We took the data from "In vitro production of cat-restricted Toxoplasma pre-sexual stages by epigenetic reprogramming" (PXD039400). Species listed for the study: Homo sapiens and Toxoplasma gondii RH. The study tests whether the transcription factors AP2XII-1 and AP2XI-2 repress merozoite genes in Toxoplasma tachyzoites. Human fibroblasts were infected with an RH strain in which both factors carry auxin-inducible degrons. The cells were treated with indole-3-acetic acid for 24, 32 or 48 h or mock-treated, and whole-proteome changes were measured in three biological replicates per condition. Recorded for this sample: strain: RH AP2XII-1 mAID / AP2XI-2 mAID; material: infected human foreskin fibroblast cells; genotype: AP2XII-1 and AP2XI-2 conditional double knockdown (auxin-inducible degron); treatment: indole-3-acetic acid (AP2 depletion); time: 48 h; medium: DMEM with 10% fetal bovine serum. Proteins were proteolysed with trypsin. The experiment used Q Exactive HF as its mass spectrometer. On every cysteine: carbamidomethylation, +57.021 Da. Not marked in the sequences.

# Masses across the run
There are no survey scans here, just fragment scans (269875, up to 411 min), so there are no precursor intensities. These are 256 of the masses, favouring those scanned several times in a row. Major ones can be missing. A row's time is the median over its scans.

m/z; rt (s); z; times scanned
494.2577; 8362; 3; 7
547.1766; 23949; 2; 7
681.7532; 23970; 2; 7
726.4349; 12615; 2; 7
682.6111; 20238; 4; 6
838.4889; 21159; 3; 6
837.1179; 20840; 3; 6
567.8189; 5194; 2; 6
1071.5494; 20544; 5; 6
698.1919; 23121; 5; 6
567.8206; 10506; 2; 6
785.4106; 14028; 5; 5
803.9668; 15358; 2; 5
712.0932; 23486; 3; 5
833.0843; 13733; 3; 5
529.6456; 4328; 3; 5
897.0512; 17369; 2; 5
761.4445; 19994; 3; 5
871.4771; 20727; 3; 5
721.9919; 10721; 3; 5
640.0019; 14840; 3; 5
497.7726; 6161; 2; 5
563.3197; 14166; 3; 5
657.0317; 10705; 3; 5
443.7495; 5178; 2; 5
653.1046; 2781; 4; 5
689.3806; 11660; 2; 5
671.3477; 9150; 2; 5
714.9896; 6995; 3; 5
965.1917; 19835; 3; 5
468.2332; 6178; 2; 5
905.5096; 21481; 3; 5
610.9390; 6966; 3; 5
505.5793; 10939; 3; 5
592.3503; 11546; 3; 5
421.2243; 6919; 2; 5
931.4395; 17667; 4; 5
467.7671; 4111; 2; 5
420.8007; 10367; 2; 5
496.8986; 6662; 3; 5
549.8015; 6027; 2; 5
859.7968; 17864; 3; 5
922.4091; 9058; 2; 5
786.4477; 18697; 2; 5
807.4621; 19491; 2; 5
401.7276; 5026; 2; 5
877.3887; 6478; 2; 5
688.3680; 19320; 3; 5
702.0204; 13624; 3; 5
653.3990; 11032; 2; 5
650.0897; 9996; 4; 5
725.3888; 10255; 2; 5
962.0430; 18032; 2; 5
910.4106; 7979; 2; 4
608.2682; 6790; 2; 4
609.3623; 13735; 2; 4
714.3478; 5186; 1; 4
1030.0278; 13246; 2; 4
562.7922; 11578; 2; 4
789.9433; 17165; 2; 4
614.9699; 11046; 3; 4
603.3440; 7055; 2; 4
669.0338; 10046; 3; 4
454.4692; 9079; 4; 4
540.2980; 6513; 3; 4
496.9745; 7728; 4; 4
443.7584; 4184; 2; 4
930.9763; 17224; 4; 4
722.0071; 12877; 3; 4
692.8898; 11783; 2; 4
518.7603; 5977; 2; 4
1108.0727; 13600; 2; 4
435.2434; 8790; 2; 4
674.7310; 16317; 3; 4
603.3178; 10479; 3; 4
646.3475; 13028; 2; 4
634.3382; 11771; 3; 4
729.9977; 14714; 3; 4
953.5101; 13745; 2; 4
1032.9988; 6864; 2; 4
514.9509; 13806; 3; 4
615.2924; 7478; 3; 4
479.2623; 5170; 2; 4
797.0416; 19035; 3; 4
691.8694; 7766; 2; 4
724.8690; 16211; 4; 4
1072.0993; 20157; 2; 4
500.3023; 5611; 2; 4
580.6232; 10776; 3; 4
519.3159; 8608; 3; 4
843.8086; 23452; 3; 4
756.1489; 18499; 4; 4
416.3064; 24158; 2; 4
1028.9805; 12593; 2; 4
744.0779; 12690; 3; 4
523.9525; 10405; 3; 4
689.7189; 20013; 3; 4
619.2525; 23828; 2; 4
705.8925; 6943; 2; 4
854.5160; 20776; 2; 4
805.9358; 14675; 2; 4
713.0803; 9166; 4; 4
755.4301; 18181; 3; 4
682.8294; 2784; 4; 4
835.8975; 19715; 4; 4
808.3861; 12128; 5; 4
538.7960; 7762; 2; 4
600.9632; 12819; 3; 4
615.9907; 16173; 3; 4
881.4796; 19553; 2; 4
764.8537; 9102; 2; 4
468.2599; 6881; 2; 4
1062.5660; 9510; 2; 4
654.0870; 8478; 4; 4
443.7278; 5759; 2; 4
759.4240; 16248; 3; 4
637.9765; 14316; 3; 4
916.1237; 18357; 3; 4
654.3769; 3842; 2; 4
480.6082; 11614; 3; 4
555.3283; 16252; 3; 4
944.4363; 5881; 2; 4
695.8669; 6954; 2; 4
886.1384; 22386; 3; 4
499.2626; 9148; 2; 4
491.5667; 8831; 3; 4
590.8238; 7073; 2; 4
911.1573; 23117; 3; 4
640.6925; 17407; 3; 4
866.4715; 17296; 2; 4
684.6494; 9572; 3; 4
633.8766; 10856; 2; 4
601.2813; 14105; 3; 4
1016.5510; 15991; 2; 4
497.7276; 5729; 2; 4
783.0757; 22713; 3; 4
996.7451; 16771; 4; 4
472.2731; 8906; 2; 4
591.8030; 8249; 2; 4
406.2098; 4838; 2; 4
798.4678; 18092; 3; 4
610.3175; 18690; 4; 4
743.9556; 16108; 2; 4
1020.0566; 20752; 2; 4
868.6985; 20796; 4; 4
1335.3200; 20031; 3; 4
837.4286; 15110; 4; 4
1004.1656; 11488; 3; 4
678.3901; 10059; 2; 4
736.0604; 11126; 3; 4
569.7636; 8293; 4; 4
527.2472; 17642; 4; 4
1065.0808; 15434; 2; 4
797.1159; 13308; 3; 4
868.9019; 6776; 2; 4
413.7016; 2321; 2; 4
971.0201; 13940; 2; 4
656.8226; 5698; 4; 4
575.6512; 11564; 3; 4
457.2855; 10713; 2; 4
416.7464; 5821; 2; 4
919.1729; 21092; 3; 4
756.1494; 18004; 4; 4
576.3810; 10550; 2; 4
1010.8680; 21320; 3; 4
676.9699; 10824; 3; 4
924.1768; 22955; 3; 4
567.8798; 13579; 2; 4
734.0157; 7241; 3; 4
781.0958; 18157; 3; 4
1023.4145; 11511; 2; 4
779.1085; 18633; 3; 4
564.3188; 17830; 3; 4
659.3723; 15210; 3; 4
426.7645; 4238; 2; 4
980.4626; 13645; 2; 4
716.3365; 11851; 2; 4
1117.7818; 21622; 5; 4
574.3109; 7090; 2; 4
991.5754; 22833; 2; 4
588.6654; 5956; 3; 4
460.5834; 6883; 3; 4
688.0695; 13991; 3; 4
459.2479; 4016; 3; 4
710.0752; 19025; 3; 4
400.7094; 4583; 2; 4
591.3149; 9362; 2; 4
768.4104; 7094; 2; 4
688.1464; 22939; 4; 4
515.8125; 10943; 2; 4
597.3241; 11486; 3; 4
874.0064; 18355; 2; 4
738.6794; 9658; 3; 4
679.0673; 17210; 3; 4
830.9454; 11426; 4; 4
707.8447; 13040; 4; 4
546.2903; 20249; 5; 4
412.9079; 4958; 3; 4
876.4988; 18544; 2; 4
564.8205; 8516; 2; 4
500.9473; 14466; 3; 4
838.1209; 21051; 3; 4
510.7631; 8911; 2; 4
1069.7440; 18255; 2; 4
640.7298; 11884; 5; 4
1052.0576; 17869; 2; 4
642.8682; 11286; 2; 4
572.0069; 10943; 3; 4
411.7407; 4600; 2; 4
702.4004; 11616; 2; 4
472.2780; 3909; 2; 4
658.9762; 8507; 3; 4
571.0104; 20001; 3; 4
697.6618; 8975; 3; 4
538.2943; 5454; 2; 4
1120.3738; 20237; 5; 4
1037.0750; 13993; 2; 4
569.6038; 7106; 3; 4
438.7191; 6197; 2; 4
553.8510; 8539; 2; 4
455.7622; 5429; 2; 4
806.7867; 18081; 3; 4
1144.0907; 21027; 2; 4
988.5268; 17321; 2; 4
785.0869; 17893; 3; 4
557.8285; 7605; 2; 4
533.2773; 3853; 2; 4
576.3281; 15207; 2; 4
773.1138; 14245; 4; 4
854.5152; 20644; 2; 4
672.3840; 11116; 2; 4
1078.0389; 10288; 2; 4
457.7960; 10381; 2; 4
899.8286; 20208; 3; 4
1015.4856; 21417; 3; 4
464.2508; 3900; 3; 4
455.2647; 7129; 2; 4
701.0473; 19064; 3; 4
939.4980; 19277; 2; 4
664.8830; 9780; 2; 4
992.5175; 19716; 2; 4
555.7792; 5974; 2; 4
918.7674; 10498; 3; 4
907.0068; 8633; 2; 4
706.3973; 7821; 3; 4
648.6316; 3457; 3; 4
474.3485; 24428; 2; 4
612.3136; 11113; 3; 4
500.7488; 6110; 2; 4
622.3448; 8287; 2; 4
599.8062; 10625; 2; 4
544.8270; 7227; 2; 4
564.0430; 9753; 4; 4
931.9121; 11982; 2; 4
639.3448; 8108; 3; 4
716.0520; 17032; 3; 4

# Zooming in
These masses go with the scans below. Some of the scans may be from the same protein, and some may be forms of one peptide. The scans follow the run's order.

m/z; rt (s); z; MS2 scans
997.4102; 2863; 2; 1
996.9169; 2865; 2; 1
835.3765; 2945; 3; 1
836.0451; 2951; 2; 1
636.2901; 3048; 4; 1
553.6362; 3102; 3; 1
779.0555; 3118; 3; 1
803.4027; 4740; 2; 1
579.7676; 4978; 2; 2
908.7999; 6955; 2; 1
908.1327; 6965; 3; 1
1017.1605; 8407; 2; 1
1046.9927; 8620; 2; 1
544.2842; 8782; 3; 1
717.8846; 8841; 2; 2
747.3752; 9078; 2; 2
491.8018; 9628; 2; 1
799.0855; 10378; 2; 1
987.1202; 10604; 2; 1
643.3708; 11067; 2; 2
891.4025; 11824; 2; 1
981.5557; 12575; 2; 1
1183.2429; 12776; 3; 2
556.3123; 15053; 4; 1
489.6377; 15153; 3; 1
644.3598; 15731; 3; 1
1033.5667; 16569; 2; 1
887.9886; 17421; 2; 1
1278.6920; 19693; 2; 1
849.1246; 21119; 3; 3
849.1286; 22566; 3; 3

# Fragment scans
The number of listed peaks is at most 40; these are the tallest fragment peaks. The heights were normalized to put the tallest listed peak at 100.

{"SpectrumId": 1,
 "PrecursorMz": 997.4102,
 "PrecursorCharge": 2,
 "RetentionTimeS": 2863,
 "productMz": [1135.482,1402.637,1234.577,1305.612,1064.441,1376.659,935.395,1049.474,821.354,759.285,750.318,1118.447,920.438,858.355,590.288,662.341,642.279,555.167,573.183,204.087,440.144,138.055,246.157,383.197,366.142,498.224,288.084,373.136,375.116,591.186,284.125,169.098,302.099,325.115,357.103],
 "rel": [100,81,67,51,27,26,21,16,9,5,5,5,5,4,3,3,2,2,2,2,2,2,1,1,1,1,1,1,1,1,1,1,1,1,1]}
Suggested sequence: DDGSTDPAVAENACGSAEAR picked at isotope +1
Reliability: probable, 90%
From: Putative Myb-like DNA-binding domain protein (BN1205_059725, A0A125YGJ1, Toxoplasma gondii)
Peak annotations:
y11	1135.48
y14	1402.64
y10	1064.44
y9	935.40
y8	821.35
b8	759.29
y7	750.32
y11-NH3	1118.45
b9	858.36
y6	590.29
b6-H2O	573.18
y2	246.16
b3	288.08
b4	375.12
b6	591.19
internal DPA	284.13
internal PA	169.10
b4-H2O	357.10

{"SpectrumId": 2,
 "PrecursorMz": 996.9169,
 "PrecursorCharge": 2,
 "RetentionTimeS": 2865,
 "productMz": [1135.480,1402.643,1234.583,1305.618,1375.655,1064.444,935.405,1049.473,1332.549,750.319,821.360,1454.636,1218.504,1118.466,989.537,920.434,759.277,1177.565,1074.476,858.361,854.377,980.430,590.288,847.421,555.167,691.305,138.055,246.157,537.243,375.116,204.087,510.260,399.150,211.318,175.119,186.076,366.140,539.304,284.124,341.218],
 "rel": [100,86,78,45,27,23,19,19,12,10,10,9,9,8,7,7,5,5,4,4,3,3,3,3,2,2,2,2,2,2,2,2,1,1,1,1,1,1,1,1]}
Suggested sequence: DDGSTDPAVAENACGSAEAR
Reliability: secure, 99%
From: Putative Myb-like DNA-binding domain protein (BN1205_059725, A0A125YGJ1, Toxoplasma gondii)
Peak annotations:
y11	1135.48
y14	1402.64
y10	1064.44
y9	935.41
y7	750.32
y8	821.36
y11-NH3	1118.47
b8	759.28
y6	590.29
y2	246.16
b4	375.12
y1	175.12
internal DPA	284.12

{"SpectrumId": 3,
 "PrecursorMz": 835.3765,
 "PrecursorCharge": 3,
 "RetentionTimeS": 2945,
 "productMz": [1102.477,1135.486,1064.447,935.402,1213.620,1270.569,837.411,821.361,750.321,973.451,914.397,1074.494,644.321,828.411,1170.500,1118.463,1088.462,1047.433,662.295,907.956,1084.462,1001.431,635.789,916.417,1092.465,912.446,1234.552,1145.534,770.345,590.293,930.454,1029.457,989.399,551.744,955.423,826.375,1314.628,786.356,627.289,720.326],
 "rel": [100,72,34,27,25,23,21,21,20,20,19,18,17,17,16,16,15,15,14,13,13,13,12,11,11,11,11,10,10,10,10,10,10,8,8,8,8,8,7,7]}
Against scan 2, the neutral mass is about 511.29 Da heavier. Recurring here: that scan's y6, y7, y8, y9, y10 and y11. Shifted by that mass: that scan's b8 to 1270.57 (b14 here).
Suggested sequence: LGAGGRDDGSTDPAVAENACGSAEAR
Reliability: probable, 90%
From: Putative Myb-like DNA-binding domain protein (BN1205_059725, A0A125YGJ1, Toxoplasma gondii)
Peak annotations:
b12	1102.48
y11	1135.49
y10	1064.45
y9	935.40
b14	1270.57
y8	821.36
y7	750.32
y11-NH3	1118.46
b12-H2O	1084.46
b14++	635.79
y12	1234.55
y6	590.29
b12++	551.74

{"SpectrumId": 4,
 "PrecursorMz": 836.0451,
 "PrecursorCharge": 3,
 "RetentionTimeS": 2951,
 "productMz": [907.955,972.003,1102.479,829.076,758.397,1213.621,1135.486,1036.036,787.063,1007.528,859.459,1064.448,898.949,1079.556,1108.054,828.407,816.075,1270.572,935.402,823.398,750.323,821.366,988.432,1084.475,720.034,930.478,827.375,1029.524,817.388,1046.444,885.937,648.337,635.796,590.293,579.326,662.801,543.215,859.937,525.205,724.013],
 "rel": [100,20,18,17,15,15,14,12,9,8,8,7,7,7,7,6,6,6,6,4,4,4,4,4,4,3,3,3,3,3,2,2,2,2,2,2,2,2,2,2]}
Suggested sequence: LGAGGRDDGSTDPAVAENACGSAEAR picked at isotope +2
Reliability: probable, 90%
From: Putative Myb-like DNA-binding domain protein (BN1205_059725, A0A125YGJ1, Toxoplasma gondii)
Peak annotations:
b12	1102.48
y11	1135.49
y10	1064.45
b14	1270.57
y9	935.40
y7	750.32
y8	821.37
b12-H2O	1084.48
y10-H2O	1046.44
b14++	635.80
y6	590.29

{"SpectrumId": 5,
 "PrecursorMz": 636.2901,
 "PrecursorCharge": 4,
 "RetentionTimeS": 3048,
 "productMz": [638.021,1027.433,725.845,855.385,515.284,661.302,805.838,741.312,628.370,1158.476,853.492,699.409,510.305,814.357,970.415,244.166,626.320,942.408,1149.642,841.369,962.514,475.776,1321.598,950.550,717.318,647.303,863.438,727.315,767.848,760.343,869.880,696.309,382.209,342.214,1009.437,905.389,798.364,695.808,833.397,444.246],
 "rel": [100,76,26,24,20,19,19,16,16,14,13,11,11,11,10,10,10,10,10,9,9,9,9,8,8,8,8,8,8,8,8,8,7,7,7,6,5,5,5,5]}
Suggested sequence: no confident match

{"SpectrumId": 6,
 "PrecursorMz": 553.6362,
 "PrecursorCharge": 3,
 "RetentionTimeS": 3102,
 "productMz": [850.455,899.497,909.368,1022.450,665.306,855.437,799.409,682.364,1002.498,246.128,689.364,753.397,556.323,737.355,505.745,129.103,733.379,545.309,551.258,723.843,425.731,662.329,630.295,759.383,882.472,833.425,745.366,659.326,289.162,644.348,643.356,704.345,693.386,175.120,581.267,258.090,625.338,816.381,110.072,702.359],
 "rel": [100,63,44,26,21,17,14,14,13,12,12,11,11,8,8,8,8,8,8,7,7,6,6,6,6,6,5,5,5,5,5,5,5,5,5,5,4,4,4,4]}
Suggested sequence: CLVTSAKPLSAQQQK
Reliability: uncertain, 60%
From: ATP synthase F1, delta subunit protein (BN1205_032460, B9PSZ9, Toxoplasma gondii), if the peptide is right
Peak annotations:
y8	899.50
a2	246.13
y6	689.36
y1-H2O	129.10
y8-NH3	882.47
y13++	693.39

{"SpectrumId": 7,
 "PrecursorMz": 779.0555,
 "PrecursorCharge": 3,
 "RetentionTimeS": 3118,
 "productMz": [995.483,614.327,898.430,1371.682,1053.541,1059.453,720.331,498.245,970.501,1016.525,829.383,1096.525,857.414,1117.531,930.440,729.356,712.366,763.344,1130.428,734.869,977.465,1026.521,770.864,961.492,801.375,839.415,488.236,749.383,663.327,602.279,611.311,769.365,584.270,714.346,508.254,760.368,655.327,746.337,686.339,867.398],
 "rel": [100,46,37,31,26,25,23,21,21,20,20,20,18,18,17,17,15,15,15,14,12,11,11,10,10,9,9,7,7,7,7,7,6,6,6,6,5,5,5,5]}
Suggested sequence: DATLEVKPQEQTPPAQNPDEK
Reliability: probable, 90%
From: Surface antigen, putative (BN1205_088700, A0A0F7V1N0, Toxoplasma gondii)
Peak annotations:
y9	995.48
y8	898.43
y9++	498.25
y10	1096.53
y9-H2O	977.47
y7	801.38
y4	488.24
y5	602.28
b6-H2O	611.31
y5-H2O	584.27
internal PPAQN	508.25

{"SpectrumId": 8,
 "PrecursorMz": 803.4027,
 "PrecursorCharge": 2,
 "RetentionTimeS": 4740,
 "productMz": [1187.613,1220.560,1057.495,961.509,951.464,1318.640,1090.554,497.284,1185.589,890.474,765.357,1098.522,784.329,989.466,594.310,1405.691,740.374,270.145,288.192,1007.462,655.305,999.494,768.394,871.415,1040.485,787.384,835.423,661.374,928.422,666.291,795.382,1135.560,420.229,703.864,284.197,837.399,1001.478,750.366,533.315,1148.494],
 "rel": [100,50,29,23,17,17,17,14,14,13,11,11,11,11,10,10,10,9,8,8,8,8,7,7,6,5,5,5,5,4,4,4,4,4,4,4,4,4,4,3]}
Suggested sequence: VTSMPEATQQICLK
Reliability: secure, 99%
From: Surface antigen, putative (BN1205_088700, A0A0F7V1N0, Toxoplasma gondii)
Peak annotations:
y10	1187.61
y8	961.51
y11	1318.64
y9	1090.55
y7	890.47
y10++	594.31
y12	1405.69
b3-H2O	270.15
internal PEATQQ	655.31
y5	661.37
b9-NH3	928.42
y3	420.23
y4	533.32

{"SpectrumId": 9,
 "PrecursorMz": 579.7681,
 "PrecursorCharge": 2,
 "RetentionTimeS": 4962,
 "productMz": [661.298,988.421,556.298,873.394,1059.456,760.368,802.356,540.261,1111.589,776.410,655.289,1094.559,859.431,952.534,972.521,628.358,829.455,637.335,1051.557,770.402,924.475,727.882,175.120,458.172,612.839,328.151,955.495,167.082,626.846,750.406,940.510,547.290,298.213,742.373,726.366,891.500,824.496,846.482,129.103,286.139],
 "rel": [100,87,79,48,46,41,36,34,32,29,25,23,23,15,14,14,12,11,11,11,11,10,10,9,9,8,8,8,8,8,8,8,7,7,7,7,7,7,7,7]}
Suggested sequence: VADAFDAMYR
Reliability: secure, 99%
From: ATP synthase F1, delta subunit protein (BN1205_032460, B9PSZ9, Toxoplasma gondii)
Peak annotations:
y8	988.42
y7	873.39
y9	1059.46
y6	802.36
y4	540.26
y5	655.29
y1	175.12
y5++	328.15
b3	286.14

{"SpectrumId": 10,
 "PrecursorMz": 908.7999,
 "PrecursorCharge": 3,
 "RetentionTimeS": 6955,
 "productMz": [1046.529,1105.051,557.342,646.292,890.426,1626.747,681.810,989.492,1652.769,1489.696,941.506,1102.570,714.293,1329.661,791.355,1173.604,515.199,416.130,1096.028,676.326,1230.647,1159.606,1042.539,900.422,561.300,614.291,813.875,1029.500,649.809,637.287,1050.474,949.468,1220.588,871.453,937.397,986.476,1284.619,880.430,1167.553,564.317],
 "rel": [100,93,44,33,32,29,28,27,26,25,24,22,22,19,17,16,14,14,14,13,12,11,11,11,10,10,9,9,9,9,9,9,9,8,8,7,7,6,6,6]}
Suggested sequence: IAVTEPGTLTLHCGTETPTADPTLAR picked at isotope +2
Reliability: probable, 90%
From: Surface antigen, putative (BN1205_088700, A0A0F7V1N0, Toxoplasma gondii)
Peak annotations:
y21++	1105.05
y5	557.34
y15	1626.75
y14	1489.70
y9	941.51
y13	1329.66
y21-H2O++	1096.03
y10	1042.54
y15++	813.88

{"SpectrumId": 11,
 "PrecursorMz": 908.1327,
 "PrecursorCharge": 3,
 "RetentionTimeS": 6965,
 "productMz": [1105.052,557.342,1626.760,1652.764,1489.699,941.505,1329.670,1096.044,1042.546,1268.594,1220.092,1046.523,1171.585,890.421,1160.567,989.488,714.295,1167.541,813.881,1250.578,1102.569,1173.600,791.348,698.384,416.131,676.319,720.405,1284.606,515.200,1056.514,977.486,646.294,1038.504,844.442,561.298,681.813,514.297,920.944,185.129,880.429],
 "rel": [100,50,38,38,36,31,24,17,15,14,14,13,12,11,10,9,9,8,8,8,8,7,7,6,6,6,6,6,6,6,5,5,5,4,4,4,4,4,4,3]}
Suggested sequence: IAVTEPGTLTLHCGTETPTADPTLAR
Reliability: secure, 99%
From: Surface antigen, putative (BN1205_088700, A0A0F7V1N0, Toxoplasma gondii)
Peak annotations:
y21++	1105.05
y5	557.34
y15	1626.76
y14	1489.70
y9	941.51
y13	1329.67
y21-H2O++	1096.04
y10	1042.55
y23++	1220.09
y11	1171.59
y22-H2O++	1160.57
y15++	813.88
y20++	1056.51
y18++	977.49
y8	844.44
b5	514.30
y17++	920.94
b2	185.13

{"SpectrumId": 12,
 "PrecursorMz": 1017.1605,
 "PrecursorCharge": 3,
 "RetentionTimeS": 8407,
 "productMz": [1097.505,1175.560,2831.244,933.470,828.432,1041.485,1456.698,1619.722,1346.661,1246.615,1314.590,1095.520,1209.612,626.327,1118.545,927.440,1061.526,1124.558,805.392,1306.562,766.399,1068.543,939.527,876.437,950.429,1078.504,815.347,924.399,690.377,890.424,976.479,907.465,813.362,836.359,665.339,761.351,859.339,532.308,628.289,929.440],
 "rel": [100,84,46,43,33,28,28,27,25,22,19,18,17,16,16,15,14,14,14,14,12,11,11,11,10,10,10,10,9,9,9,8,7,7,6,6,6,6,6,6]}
Suggested sequence: SGGTSGSGGIYGLYSEGSLAAGGGAGADTGSGGALK picked at isotope +2
Reliability: probable, 90%
From: Putative Myb-like DNA-binding domain protein (BN1205_059725, A0A125YGJ1, Toxoplasma gondii)
Peak annotations:
y15	1175.56
y11	933.47
y16	1246.62
y14	1118.55
y13	1061.53
y9	805.39
y10	876.44
b11	924.40
y8	690.38
b10	761.35
y6	532.31

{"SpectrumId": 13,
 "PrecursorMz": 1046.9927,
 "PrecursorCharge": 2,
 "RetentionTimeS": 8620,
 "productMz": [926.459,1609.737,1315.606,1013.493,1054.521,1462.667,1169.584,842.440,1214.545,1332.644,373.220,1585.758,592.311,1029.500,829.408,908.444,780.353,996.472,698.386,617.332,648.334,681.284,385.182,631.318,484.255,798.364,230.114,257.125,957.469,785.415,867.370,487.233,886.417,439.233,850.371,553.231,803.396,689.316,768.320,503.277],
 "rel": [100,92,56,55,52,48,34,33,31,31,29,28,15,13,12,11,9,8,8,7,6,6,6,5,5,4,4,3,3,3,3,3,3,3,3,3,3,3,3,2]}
Suggested sequence: AGQQVFFTCPDGSPLDPTR
Reliability: secure, 99%
From: Surface antigen, putative (BN1205_088700, A0A0F7V1N0, Toxoplasma gondii)
Peak annotations:
y14	1609.74
y12	1315.61
y10	1054.52
y13	1462.67
y8	842.44
y11	1214.55
y3	373.22
y6	698.39
b4	385.18
b6	631.32
b5	484.26
b3	257.13
y9	957.47
y7	785.42

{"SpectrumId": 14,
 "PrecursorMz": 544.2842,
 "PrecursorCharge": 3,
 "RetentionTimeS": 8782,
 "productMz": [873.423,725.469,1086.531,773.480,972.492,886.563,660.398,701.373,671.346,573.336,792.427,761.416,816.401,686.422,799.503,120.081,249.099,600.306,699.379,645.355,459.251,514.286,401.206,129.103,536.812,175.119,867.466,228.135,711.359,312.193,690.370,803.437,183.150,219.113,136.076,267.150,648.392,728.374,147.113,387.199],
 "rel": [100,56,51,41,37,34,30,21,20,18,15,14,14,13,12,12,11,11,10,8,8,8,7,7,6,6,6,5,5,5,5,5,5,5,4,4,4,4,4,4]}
Suggested sequence: VQAFVNVGDEIHFR
Reliability: secure, 99%
From: Brix domain containing protein (BN1205_094460, B6KAA6, Toxoplasma gondii)
Peak annotations:
y7	873.42
y9	1086.53
y8	972.49
y5	701.37
y6	816.40
immonium F	120.08
y3	459.25
y1	175.12
b2	228.14

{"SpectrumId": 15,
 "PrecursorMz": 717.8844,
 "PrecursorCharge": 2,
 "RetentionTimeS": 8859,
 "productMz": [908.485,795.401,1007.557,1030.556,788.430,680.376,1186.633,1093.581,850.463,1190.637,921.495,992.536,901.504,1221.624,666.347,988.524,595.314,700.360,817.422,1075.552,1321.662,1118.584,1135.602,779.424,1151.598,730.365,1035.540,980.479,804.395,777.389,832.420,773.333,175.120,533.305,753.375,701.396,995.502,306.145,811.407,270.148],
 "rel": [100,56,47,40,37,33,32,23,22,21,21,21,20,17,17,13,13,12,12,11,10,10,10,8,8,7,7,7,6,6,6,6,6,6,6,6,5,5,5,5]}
Suggested sequence: LGEQVLDFSVATR
Reliability: secure, 99%
From: ATP synthase F1, delta subunit protein (BN1205_032460, B9PSZ9, Toxoplasma gondii)
Peak annotations:
y8	908.49
y7	795.40
y9	1007.56
y6	680.38
y12	1321.66
y10-NH3	1118.58
y10	1135.60
y7-H2O	777.39
y1	175.12
y5	533.31

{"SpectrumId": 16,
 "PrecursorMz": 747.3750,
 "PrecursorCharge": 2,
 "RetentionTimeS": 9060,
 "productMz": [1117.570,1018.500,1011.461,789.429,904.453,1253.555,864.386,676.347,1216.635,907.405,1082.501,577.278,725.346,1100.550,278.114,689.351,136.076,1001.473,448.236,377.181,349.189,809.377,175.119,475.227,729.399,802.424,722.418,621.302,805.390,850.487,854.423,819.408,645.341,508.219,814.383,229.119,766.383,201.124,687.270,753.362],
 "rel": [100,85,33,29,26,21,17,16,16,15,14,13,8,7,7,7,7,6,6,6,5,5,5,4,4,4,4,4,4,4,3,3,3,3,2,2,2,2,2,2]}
Suggested sequence: GGYVVNDLVELCR
Reliability: secure, 99%
From: Brix domain containing protein (BN1205_094460, B6KAA6, Toxoplasma gondii)
Peak annotations:
y9	1117.57
y8	1018.50
y6	789.43
y7	904.45
y5	676.35
y10	1216.64
y4	577.28
y9-NH3	1100.55
b3	278.11
immonium Y	136.08
y8-NH3	1001.47
y3	448.24
b4	377.18
a4	349.19
y1	175.12
internal DL	229.12
internal DL-CO	201.12

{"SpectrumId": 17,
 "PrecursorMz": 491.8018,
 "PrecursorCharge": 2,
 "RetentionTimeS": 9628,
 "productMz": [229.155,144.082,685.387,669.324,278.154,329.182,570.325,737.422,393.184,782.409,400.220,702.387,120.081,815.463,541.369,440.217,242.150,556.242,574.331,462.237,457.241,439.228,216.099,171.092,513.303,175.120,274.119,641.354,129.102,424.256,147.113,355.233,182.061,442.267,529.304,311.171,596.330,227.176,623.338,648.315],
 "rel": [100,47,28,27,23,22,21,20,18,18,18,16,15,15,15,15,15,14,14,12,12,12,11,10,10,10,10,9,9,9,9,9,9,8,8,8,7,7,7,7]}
Suggested sequence: LQSQLLAPL
Reliability: secure, 99%
From: ATP synthase F1, delta subunit protein (BN1205_032460, B9PSZ9, Toxoplasma gondii)
Peak annotations:
y2	229.16
b3	329.18
b5	570.33
b7-NH3	737.42
b4-NH3	440.22
b2	242.15
b4	457.24
b4-H2O	439.23
internal QLL	355.23
internal SQLL	442.27
b3-H2O	311.17

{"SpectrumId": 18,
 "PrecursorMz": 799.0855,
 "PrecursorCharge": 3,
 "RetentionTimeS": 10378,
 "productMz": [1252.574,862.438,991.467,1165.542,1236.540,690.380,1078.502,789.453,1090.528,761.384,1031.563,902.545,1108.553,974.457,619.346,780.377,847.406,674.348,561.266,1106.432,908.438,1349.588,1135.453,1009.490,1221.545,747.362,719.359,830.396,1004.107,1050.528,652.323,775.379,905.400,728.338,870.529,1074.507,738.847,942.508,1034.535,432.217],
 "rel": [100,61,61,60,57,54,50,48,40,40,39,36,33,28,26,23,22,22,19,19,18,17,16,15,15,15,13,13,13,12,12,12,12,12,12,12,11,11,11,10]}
Suggested sequence: WQSLHQQTVQQELVAAVNSTK
Reliability: secure, 99%
From: Putative Myb-like DNA-binding domain protein (BN1205_059725, A0A125YGJ1, Toxoplasma gondii)
Peak annotations:
b8-H2O	991.47
y7	690.38
y8	789.45
b9-H2O	1090.53
y10	1031.56
y9	902.55
b9	1108.55
y6	619.35
b6	780.38
b7	908.44
b8	1009.49
b12++	747.36
b5	652.32
b12-NH3++	738.85
y4-NH3	432.22
Further peaks fit a co-eluting peptide: VSQWFAQPSLSSSETSLEDAAR, 3+, precursor 799.39. Ions: y5 561.27, y6 674.35, y7 761.38, y10 1078.50, y11 1165.54, y12 1252.57

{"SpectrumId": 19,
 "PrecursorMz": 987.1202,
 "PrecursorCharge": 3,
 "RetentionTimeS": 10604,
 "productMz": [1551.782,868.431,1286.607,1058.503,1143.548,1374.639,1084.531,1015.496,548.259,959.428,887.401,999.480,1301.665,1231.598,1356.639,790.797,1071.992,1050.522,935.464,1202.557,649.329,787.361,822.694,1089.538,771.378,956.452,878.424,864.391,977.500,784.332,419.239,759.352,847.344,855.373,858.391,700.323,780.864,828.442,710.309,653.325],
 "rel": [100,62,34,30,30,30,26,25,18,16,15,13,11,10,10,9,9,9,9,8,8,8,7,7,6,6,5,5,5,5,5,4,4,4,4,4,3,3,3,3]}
Suggested sequence: HGGAGPAPGGEAVSGM[+15.9949]SFSGSGAFPGFSSFAR picked at isotope +2
Reliability: probable, 90%
From: Eukaryotic translation initiation factor 2A (TGRH88_034880, A0A7J6K7S0, Toxoplasma gondii)
Peak annotations:
y8	868.43
b13	1058.50
y11	1143.55
y14	1374.64
y9	1015.50
b7	548.26
b12	959.43
y14-H2O	1356.64
b15	1202.56
y7	771.38
b10	759.35
b20-H2O++	855.37

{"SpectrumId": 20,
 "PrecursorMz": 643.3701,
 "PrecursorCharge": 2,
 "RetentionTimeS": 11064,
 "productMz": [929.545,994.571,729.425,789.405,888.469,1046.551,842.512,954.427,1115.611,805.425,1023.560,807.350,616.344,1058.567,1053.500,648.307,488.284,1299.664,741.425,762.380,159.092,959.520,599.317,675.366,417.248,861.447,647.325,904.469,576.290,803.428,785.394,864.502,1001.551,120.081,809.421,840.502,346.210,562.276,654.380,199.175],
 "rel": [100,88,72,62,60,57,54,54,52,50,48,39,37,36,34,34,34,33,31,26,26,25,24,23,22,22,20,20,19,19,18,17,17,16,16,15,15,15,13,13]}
Suggested sequence: AVWSLLQAAAQK
Reliability: secure, 99%
From: Eukaryotic translation initiation factor 2A (TGRH88_034880, A0A7J6K7S0, Toxoplasma gondii)
Peak annotations:
y9	929.55
y7	729.43
y8	842.51
y6	616.34
y5	488.28
immonium W	159.09
y6-NH3	599.32
y4	417.25
y3	346.21

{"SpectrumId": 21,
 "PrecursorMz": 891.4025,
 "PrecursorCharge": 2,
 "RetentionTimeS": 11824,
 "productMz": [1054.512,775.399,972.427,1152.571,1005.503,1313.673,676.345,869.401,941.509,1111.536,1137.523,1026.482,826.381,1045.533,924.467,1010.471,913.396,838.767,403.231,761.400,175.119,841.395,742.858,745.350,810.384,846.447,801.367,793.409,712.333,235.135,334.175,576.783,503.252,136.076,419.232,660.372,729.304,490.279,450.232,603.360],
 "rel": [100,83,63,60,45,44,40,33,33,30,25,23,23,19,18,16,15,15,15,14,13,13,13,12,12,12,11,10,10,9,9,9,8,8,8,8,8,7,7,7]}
Suggested sequence: no peptide assigned

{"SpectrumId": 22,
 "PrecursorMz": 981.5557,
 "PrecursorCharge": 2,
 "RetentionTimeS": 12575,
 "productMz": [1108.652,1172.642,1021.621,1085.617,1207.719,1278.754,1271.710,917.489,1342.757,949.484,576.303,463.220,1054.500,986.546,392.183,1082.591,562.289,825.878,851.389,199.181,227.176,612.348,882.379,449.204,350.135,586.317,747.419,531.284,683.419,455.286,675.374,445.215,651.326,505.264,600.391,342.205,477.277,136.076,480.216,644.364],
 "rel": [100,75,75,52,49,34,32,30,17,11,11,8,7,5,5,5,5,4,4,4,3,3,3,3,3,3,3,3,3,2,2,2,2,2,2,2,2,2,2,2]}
Suggested sequence: LIIDYAVSPQIM[+15.9949]GGLVVR picked at isotope +2
Reliability: probable, 90%
From: ATP synthase F1, delta subunit protein (BN1205_032460, B9PSZ9, Toxoplasma gondii)
Peak annotations:
y11-CH4SO	1108.65
y11	1172.64
y10-CH4SO	1021.62
y10	1085.62
y12-CH4SO	1207.72
y13-CH4SO	1278.75
y12	1271.71
y13	1342.76
internal IDYA	463.22
internal IDY	392.18
b10-H2O	1082.59
a2	199.18
b2	227.18
internal DYAV	449.20
internal DYA	350.14
y7	747.42
y7-CH4SO	683.42
b4	455.29
internal IIDY	505.26
y6	600.39
internal IID	342.21
immonium Y	136.08

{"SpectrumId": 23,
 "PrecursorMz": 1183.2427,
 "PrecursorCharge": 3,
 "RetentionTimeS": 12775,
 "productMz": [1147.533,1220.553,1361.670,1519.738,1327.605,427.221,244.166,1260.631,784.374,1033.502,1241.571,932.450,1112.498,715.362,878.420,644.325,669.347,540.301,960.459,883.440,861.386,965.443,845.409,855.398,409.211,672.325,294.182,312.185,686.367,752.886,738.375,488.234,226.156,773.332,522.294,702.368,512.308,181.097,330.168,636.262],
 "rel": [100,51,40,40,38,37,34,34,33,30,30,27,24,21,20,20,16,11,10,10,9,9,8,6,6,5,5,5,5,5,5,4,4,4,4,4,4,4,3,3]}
Suggested sequence: LLPTLDLEDVNTAQTTTHIDDEYAYAGVEDPK
Reliability: probable, 85%
From: Brix domain containing protein (BN1205_094460, B6KAA6, Toxoplasma gondii)
Peak annotations:
internal PTLD	427.22
y2	244.17
y11	1241.57
y20++	1112.50
y7	715.36
y8	878.42
y6	644.33
internal PTLDLE	669.35
internal PTLDL	540.30
y15++	861.39
y4	488.23
y2-H2O	226.16
internal TLD	330.17
Further peaks fit a co-eluting peptide: AAAETSENEHECELDTELSATLNTSSTSFTFR, 3+, precursor 1183.53. Ions: y7 845.41, y8 932.45, y10 1147.53, y12 1361.67, y14 1519.74

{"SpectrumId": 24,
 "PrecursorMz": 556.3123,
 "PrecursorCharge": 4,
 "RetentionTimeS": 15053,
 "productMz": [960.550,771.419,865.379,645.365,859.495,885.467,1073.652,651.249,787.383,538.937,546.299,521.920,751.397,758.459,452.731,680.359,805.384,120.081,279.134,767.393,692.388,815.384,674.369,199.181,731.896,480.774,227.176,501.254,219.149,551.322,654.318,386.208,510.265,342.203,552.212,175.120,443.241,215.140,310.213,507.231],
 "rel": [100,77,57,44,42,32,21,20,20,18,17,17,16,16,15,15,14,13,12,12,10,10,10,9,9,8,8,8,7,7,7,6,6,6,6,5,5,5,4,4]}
Suggested sequence: YKFDPLTGNLLTTLVENKR
Reliability: probable, 90%
From: ATP synthase F1, delta subunit protein (BN1205_032460, B9PSZ9, Toxoplasma gondii)
Peak annotations:
y8	960.55
y5	645.37
y7	859.50
y9	1073.65
y4	546.30
y6	758.46
b8-H2O++	452.73
immonium F	120.08
y8++	480.77
internal LVE	342.20
y1	175.12

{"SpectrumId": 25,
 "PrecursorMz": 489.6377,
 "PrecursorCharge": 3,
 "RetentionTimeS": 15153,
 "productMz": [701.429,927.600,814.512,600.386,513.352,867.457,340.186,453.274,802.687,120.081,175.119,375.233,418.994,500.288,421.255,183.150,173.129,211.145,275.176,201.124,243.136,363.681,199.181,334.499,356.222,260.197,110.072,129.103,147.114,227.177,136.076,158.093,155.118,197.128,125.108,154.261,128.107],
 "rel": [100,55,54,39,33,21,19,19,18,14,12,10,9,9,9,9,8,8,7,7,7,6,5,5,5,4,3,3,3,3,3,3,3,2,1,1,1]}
Suggested sequence: LSPLELLTSPLRK
Reliability: secure, 99%
From: Putative Myb-like DNA-binding domain protein (BN1205_059725, A0A125YGJ1, Toxoplasma gondii)
Peak annotations:
y6	701.43
y8	927.60
y7	814.51
y5	600.39
y4	513.35
internal PLE	340.19
internal PLEL	453.27
internal PL-CO	183.15
a2	173.13
internal PL	211.15
b2	201.12
internal LE	243.14
internal LL-CO	199.18
internal LEL	356.22
y1-H2O	129.10
y1	147.11
internal LL	227.18

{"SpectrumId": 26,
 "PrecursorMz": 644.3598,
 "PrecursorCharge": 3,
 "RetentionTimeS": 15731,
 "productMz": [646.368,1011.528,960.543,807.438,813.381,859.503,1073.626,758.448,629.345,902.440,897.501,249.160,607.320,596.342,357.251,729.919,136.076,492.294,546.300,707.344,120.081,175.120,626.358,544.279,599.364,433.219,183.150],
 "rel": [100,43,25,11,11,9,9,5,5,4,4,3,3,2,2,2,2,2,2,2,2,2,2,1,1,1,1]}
Compared with scan 24, the neutral mass is about 291.16 Da lighter. Shared peaks include that scan's y1, y4, y6, y7 and y8.
Suggested sequence: FDPLTGNLLTTLVENKR
Reliability: probable, 90%
From: ATP synthase F1, delta subunit protein (BN1205_032460, B9PSZ9, Toxoplasma gondii)
Peak annotations:
y8	960.54
y7	859.50
y9	1073.63
y6	758.45
internal PLTGNL	596.34
y13++	729.92
y4	546.30
immonium F	120.08
y1	175.12

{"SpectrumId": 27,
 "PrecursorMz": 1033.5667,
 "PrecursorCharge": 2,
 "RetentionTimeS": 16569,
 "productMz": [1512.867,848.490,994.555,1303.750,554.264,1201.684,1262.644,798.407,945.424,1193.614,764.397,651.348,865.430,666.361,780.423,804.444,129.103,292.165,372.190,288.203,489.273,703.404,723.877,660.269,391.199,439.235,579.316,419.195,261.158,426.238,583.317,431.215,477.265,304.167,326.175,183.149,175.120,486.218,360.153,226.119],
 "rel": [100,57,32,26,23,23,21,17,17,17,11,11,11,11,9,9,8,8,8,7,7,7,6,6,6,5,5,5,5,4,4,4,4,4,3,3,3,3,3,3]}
Relative to scan 24, the neutral mass is about 156.10 Da lighter. Shifted by that mass: scan 24's y5 to 489.27 (y4 here), y7 to 703.40 (y6 here), y8 to 804.44 (y7 here).
Suggested sequence: YKFDPLTGNLLTTLVENK
Reliability: secure, 99%
From: ATP synthase F1, delta subunit protein (BN1205_032460, B9PSZ9, Toxoplasma gondii)
Peak annotations:
y14	1512.87
b4	554.26
y11	1201.68
b6	764.40
b7	865.43
b14-H2O++	780.42
y7	804.44
y1-H2O	129.10
b2	292.17
y3-H2O	372.19
y4	489.27
y6	703.40
b13-H2O++	723.88
internal KFD	391.20
b3	439.24
y2	261.16

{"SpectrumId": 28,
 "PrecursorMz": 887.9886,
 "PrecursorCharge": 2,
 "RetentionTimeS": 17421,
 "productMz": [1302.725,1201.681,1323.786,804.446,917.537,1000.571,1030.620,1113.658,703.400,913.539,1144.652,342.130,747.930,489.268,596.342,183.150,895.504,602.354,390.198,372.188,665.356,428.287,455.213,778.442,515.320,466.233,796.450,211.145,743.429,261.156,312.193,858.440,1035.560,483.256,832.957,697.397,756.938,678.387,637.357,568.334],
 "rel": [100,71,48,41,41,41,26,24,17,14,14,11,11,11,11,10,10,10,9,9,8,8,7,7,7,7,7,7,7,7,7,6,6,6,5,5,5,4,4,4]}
Relative to scan 26, this peptide measures about 156.09 Da lighter. Moved by the same mass: scan 26's y4 to 390.20 (y3 here), y6 to 602.35 (y5 here), y7 to 703.40 (y6 here), y8 to 804.45 (y7 here), y9 to 917.54 (y8 here).
Suggested sequence: FDPLTGNLLTTLVENK
Reliability: secure, 99%
From: ATP synthase F1, delta subunit protein (BN1205_032460, B9PSZ9, Toxoplasma gondii)
Peak annotations:
y12	1302.73
y11	1201.68
y7	804.45
y8	917.54
y9	1030.62
y6	703.40
y10	1144.65
y14-H2O++	747.93
y4	489.27
internal PLTGNL	596.34
internal PL-CO	183.15
y5	602.35
y3	390.20
y3-H2O	372.19
internal PL	211.15
y2	261.16
internal PLT	312.19
b8	858.44
internal PLTGN	483.26
y14++	756.94

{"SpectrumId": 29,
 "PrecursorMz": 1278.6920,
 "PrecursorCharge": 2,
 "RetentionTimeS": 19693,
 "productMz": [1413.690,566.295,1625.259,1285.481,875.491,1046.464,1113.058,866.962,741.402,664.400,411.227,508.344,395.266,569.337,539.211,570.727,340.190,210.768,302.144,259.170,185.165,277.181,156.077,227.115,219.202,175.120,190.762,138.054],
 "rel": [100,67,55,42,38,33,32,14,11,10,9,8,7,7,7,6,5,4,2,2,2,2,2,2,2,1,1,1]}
Suggested sequence: no reliable match

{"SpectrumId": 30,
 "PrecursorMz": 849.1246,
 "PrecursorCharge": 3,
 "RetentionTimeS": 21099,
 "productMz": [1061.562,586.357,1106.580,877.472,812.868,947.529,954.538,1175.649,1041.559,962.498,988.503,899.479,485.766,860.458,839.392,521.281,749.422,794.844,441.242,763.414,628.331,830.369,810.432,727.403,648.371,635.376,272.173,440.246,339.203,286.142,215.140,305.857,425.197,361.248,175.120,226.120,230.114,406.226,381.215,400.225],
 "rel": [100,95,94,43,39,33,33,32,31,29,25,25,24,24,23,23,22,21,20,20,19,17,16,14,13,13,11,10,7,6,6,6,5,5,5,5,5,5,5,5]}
Suggested sequence: SPTSLAAVTAAAVDALTQQYPQLTK
Reliability: probable, 90%
From: Eukaryotic translation initiation factor 2A (TGRH88_034880, A0A7J6K7S0, Toxoplasma gondii)
Peak annotations:
y5	586.36
y9	1106.58
y7	877.47
b12	1041.56
y8-NH3	988.50
b10	899.48
y7-NH3	860.46
y6	749.42
b7	628.33
b9-H2O	810.43
b8	727.40
internal PQL	339.20
b3	286.14
internal LT	215.14
y3	361.25
internal PQ	226.12
internal TQ	230.11

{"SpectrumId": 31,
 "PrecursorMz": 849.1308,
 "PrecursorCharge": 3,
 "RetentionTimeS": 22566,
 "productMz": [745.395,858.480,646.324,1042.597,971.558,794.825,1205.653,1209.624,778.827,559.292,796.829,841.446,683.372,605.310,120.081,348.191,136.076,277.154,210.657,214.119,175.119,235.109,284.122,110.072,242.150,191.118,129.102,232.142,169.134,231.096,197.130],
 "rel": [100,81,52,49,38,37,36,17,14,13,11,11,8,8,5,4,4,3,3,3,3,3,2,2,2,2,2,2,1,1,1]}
Suggested sequence: VNLEGGLATADSVIYALIVSNNVGR
Reliability: probable, 90%
From: Putative Myb-like DNA-binding domain protein (BN1205_059725, A0A125YGJ1, Toxoplasma gondii)
Peak annotations:
y7	745.40
y8	858.48
y6	646.32
y10	1042.60
y9	971.56
y11	1205.65
b13-H2O	1209.62
y5	559.29
y8-NH3	841.45
b7	683.37
internal IYA	348.19
immonium Y	136.08
internal IY	277.15
b2	214.12
y1	175.12
internal YA	235.11
internal GLA	242.15
y2	232.14

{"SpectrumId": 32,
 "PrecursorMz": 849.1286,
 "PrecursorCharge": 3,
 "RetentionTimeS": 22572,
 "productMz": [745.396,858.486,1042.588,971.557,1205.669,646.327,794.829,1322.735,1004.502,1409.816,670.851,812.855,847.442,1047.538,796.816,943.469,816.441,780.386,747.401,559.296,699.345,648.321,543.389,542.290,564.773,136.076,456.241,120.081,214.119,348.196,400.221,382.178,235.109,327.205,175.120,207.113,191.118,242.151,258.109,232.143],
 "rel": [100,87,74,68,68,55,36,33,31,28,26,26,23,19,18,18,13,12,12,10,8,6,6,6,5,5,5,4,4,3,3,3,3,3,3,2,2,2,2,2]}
The same precursor as scan 31 and at about the same time. The peaks in common include scan 31's y2, y5, y6, y7, y8, y9, y10 and y11.
Suggested sequence: VNLEGGLATADSVIYALIVSNNVGR
Reliability: secure, 99%
From: Putative Myb-like DNA-binding domain protein (BN1205_059725, A0A125YGJ1, Toxoplasma gondii)
Peak annotations:
y7	745.40
y8	858.49
y10	1042.59
y9	971.56
y11	1205.67
y6	646.33
y5	559.30
immonium Y	136.08
b4	456.24
b2	214.12
internal IYA	348.20
internal YA	235.11
b3	327.21
y1	175.12
internal YA-CO	207.11
internal GLA	242.15
y2	232.14

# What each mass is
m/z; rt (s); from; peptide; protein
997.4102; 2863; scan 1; DDGSTDPAVAENACGSAEAR picked at isotope +1; Putative Myb-like DNA-binding domain protein (A0A125YGJ1)
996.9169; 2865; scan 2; DDGSTDPAVAENACGSAEAR; Putative Myb-like DNA-binding domain protein (A0A125YGJ1)
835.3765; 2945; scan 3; LGAGGRDDGSTDPAVAENACGSAEAR; Putative Myb-like DNA-binding domain protein (A0A125YGJ1)
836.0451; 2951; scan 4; LGAGGRDDGSTDPAVAENACGSAEAR picked at isotope +2; Putative Myb-like DNA-binding domain protein (A0A125YGJ1)
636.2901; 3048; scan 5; unlabelled; -
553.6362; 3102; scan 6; CLVTSAKPLSAQQQK (uncertain); ATP synthase F1, delta subunit protein (B9PSZ9), if the peptide is right
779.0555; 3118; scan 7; DATLEVKPQEQTPPAQNPDEK; Surface antigen, putative (A0A0F7V1N0)
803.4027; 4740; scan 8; VTSMPEATQQICLK; Surface antigen, putative (A0A0F7V1N0)
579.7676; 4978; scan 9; VADAFDAMYR; ATP synthase F1, delta subunit protein (B9PSZ9)
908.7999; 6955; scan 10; IAVTEPGTLTLHCGTETPTADPTLAR picked at isotope +2; Surface antigen, putative (A0A0F7V1N0)
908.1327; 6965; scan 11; IAVTEPGTLTLHCGTETPTADPTLAR; Surface antigen, putative (A0A0F7V1N0)
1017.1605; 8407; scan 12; SGGTSGSGGIYGLYSEGSLAAGGGAGADTGSGGALK picked at isotope +2; Putative Myb-like DNA-binding domain protein (A0A125YGJ1)
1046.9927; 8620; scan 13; AGQQVFFTCPDGSPLDPTR; Surface antigen, putative (A0A0F7V1N0)
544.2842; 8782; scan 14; VQAFVNVGDEIHFR; Brix domain containing protein (B6KAA6)
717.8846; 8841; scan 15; LGEQVLDFSVATR; ATP synthase F1, delta subunit protein (B9PSZ9)
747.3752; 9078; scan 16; GGYVVNDLVELCR; Brix domain containing protein (B6KAA6)
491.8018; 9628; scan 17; LQSQLLAPL; ATP synthase F1, delta subunit protein (B9PSZ9)
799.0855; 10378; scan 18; WQSLHQQTVQQELVAAVNSTK; Putative Myb-like DNA-binding domain protein (A0A125YGJ1)
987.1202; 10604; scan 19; HGGAGPAPGGEAVSGM[+15.9949]SFSGSGAFPGFSSFAR picked at isotope +2; Eukaryotic translation initiation factor 2A (A0A7J6K7S0)
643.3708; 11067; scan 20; AVWSLLQAAAQK; Eukaryotic translation initiation factor 2A (A0A7J6K7S0)
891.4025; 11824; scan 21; unlabelled; -
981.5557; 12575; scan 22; LIIDYAVSPQIM[+15.9949]GGLVVR picked at isotope +2; ATP synthase F1, delta subunit protein (B9PSZ9)
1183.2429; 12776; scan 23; LLPTLDLEDVNTAQTTTHIDDEYAYAGVEDPK; Brix domain containing protein (B6KAA6)
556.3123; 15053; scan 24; YKFDPLTGNLLTTLVENKR; ATP synthase F1, delta subunit protein (B9PSZ9)
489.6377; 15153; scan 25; LSPLELLTSPLRK; Putative Myb-like DNA-binding domain protein (A0A125YGJ1)
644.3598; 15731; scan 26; FDPLTGNLLTTLVENKR; ATP synthase F1, delta subunit protein (B9PSZ9)
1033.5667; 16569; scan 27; YKFDPLTGNLLTTLVENK; ATP synthase F1, delta subunit protein (B9PSZ9)
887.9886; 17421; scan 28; FDPLTGNLLTTLVENK; ATP synthase F1, delta subunit protein (B9PSZ9)
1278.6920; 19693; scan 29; unlabelled; -
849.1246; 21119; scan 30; SPTSLAAVTAAAVDALTQQYPQLTK; Eukaryotic translation initiation factor 2A (A0A7J6K7S0)
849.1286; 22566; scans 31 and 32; VNLEGGLATADSVIYALIVSNNVGR; Putative Myb-like DNA-binding domain protein (A0A125YGJ1)

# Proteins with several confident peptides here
- Scans 1, 2, 3, 4, 12, 18, 25, 31 and 32: 6 peptides of Putative Myb-like DNA-binding domain protein (BN1205_059725, A0A125YGJ1, Toxoplasma gondii). These scans cover residues 441-466, 861-881, 926-961, 965-989 and 1062-1074 of its 1147 residues.
- Scans 7, 8, 10, 11 and 13: 4 peptides of Surface antigen, putative (BN1205_088700, A0A0F7V1N0, Toxoplasma gondii). These scans cover residues 61-79, 200-225, 246-266 and 273-286 of its 340 residues.
- Scans 9, 15, 17, 22, 24, 26, 27 and 28: 8 peptides of ATP synthase F1, delta subunit protein (BN1205_032460, B9PSZ9, Toxoplasma gondii). These scans cover residues 138-156, 163-172, 210-240 and 244-252 of its 252 residues. Scan 6 may belong here too.
- Scans 14, 16 and 23: 3 peptides of Brix domain containing protein (BN1205_094460, B6KAA6, Toxoplasma gondii). These scans cover residues 54-85, 118-130 and 219-232 of its 314 residues.
- Scans 19, 20 and 30: 3 peptides of Eukaryotic translation initiation factor 2A (TGRH88_034880, A0A7J6K7S0, Toxoplasma gondii). These scans cover residues 1316-1327, 1480-1504 and 1552-1583 of its 1821 residues.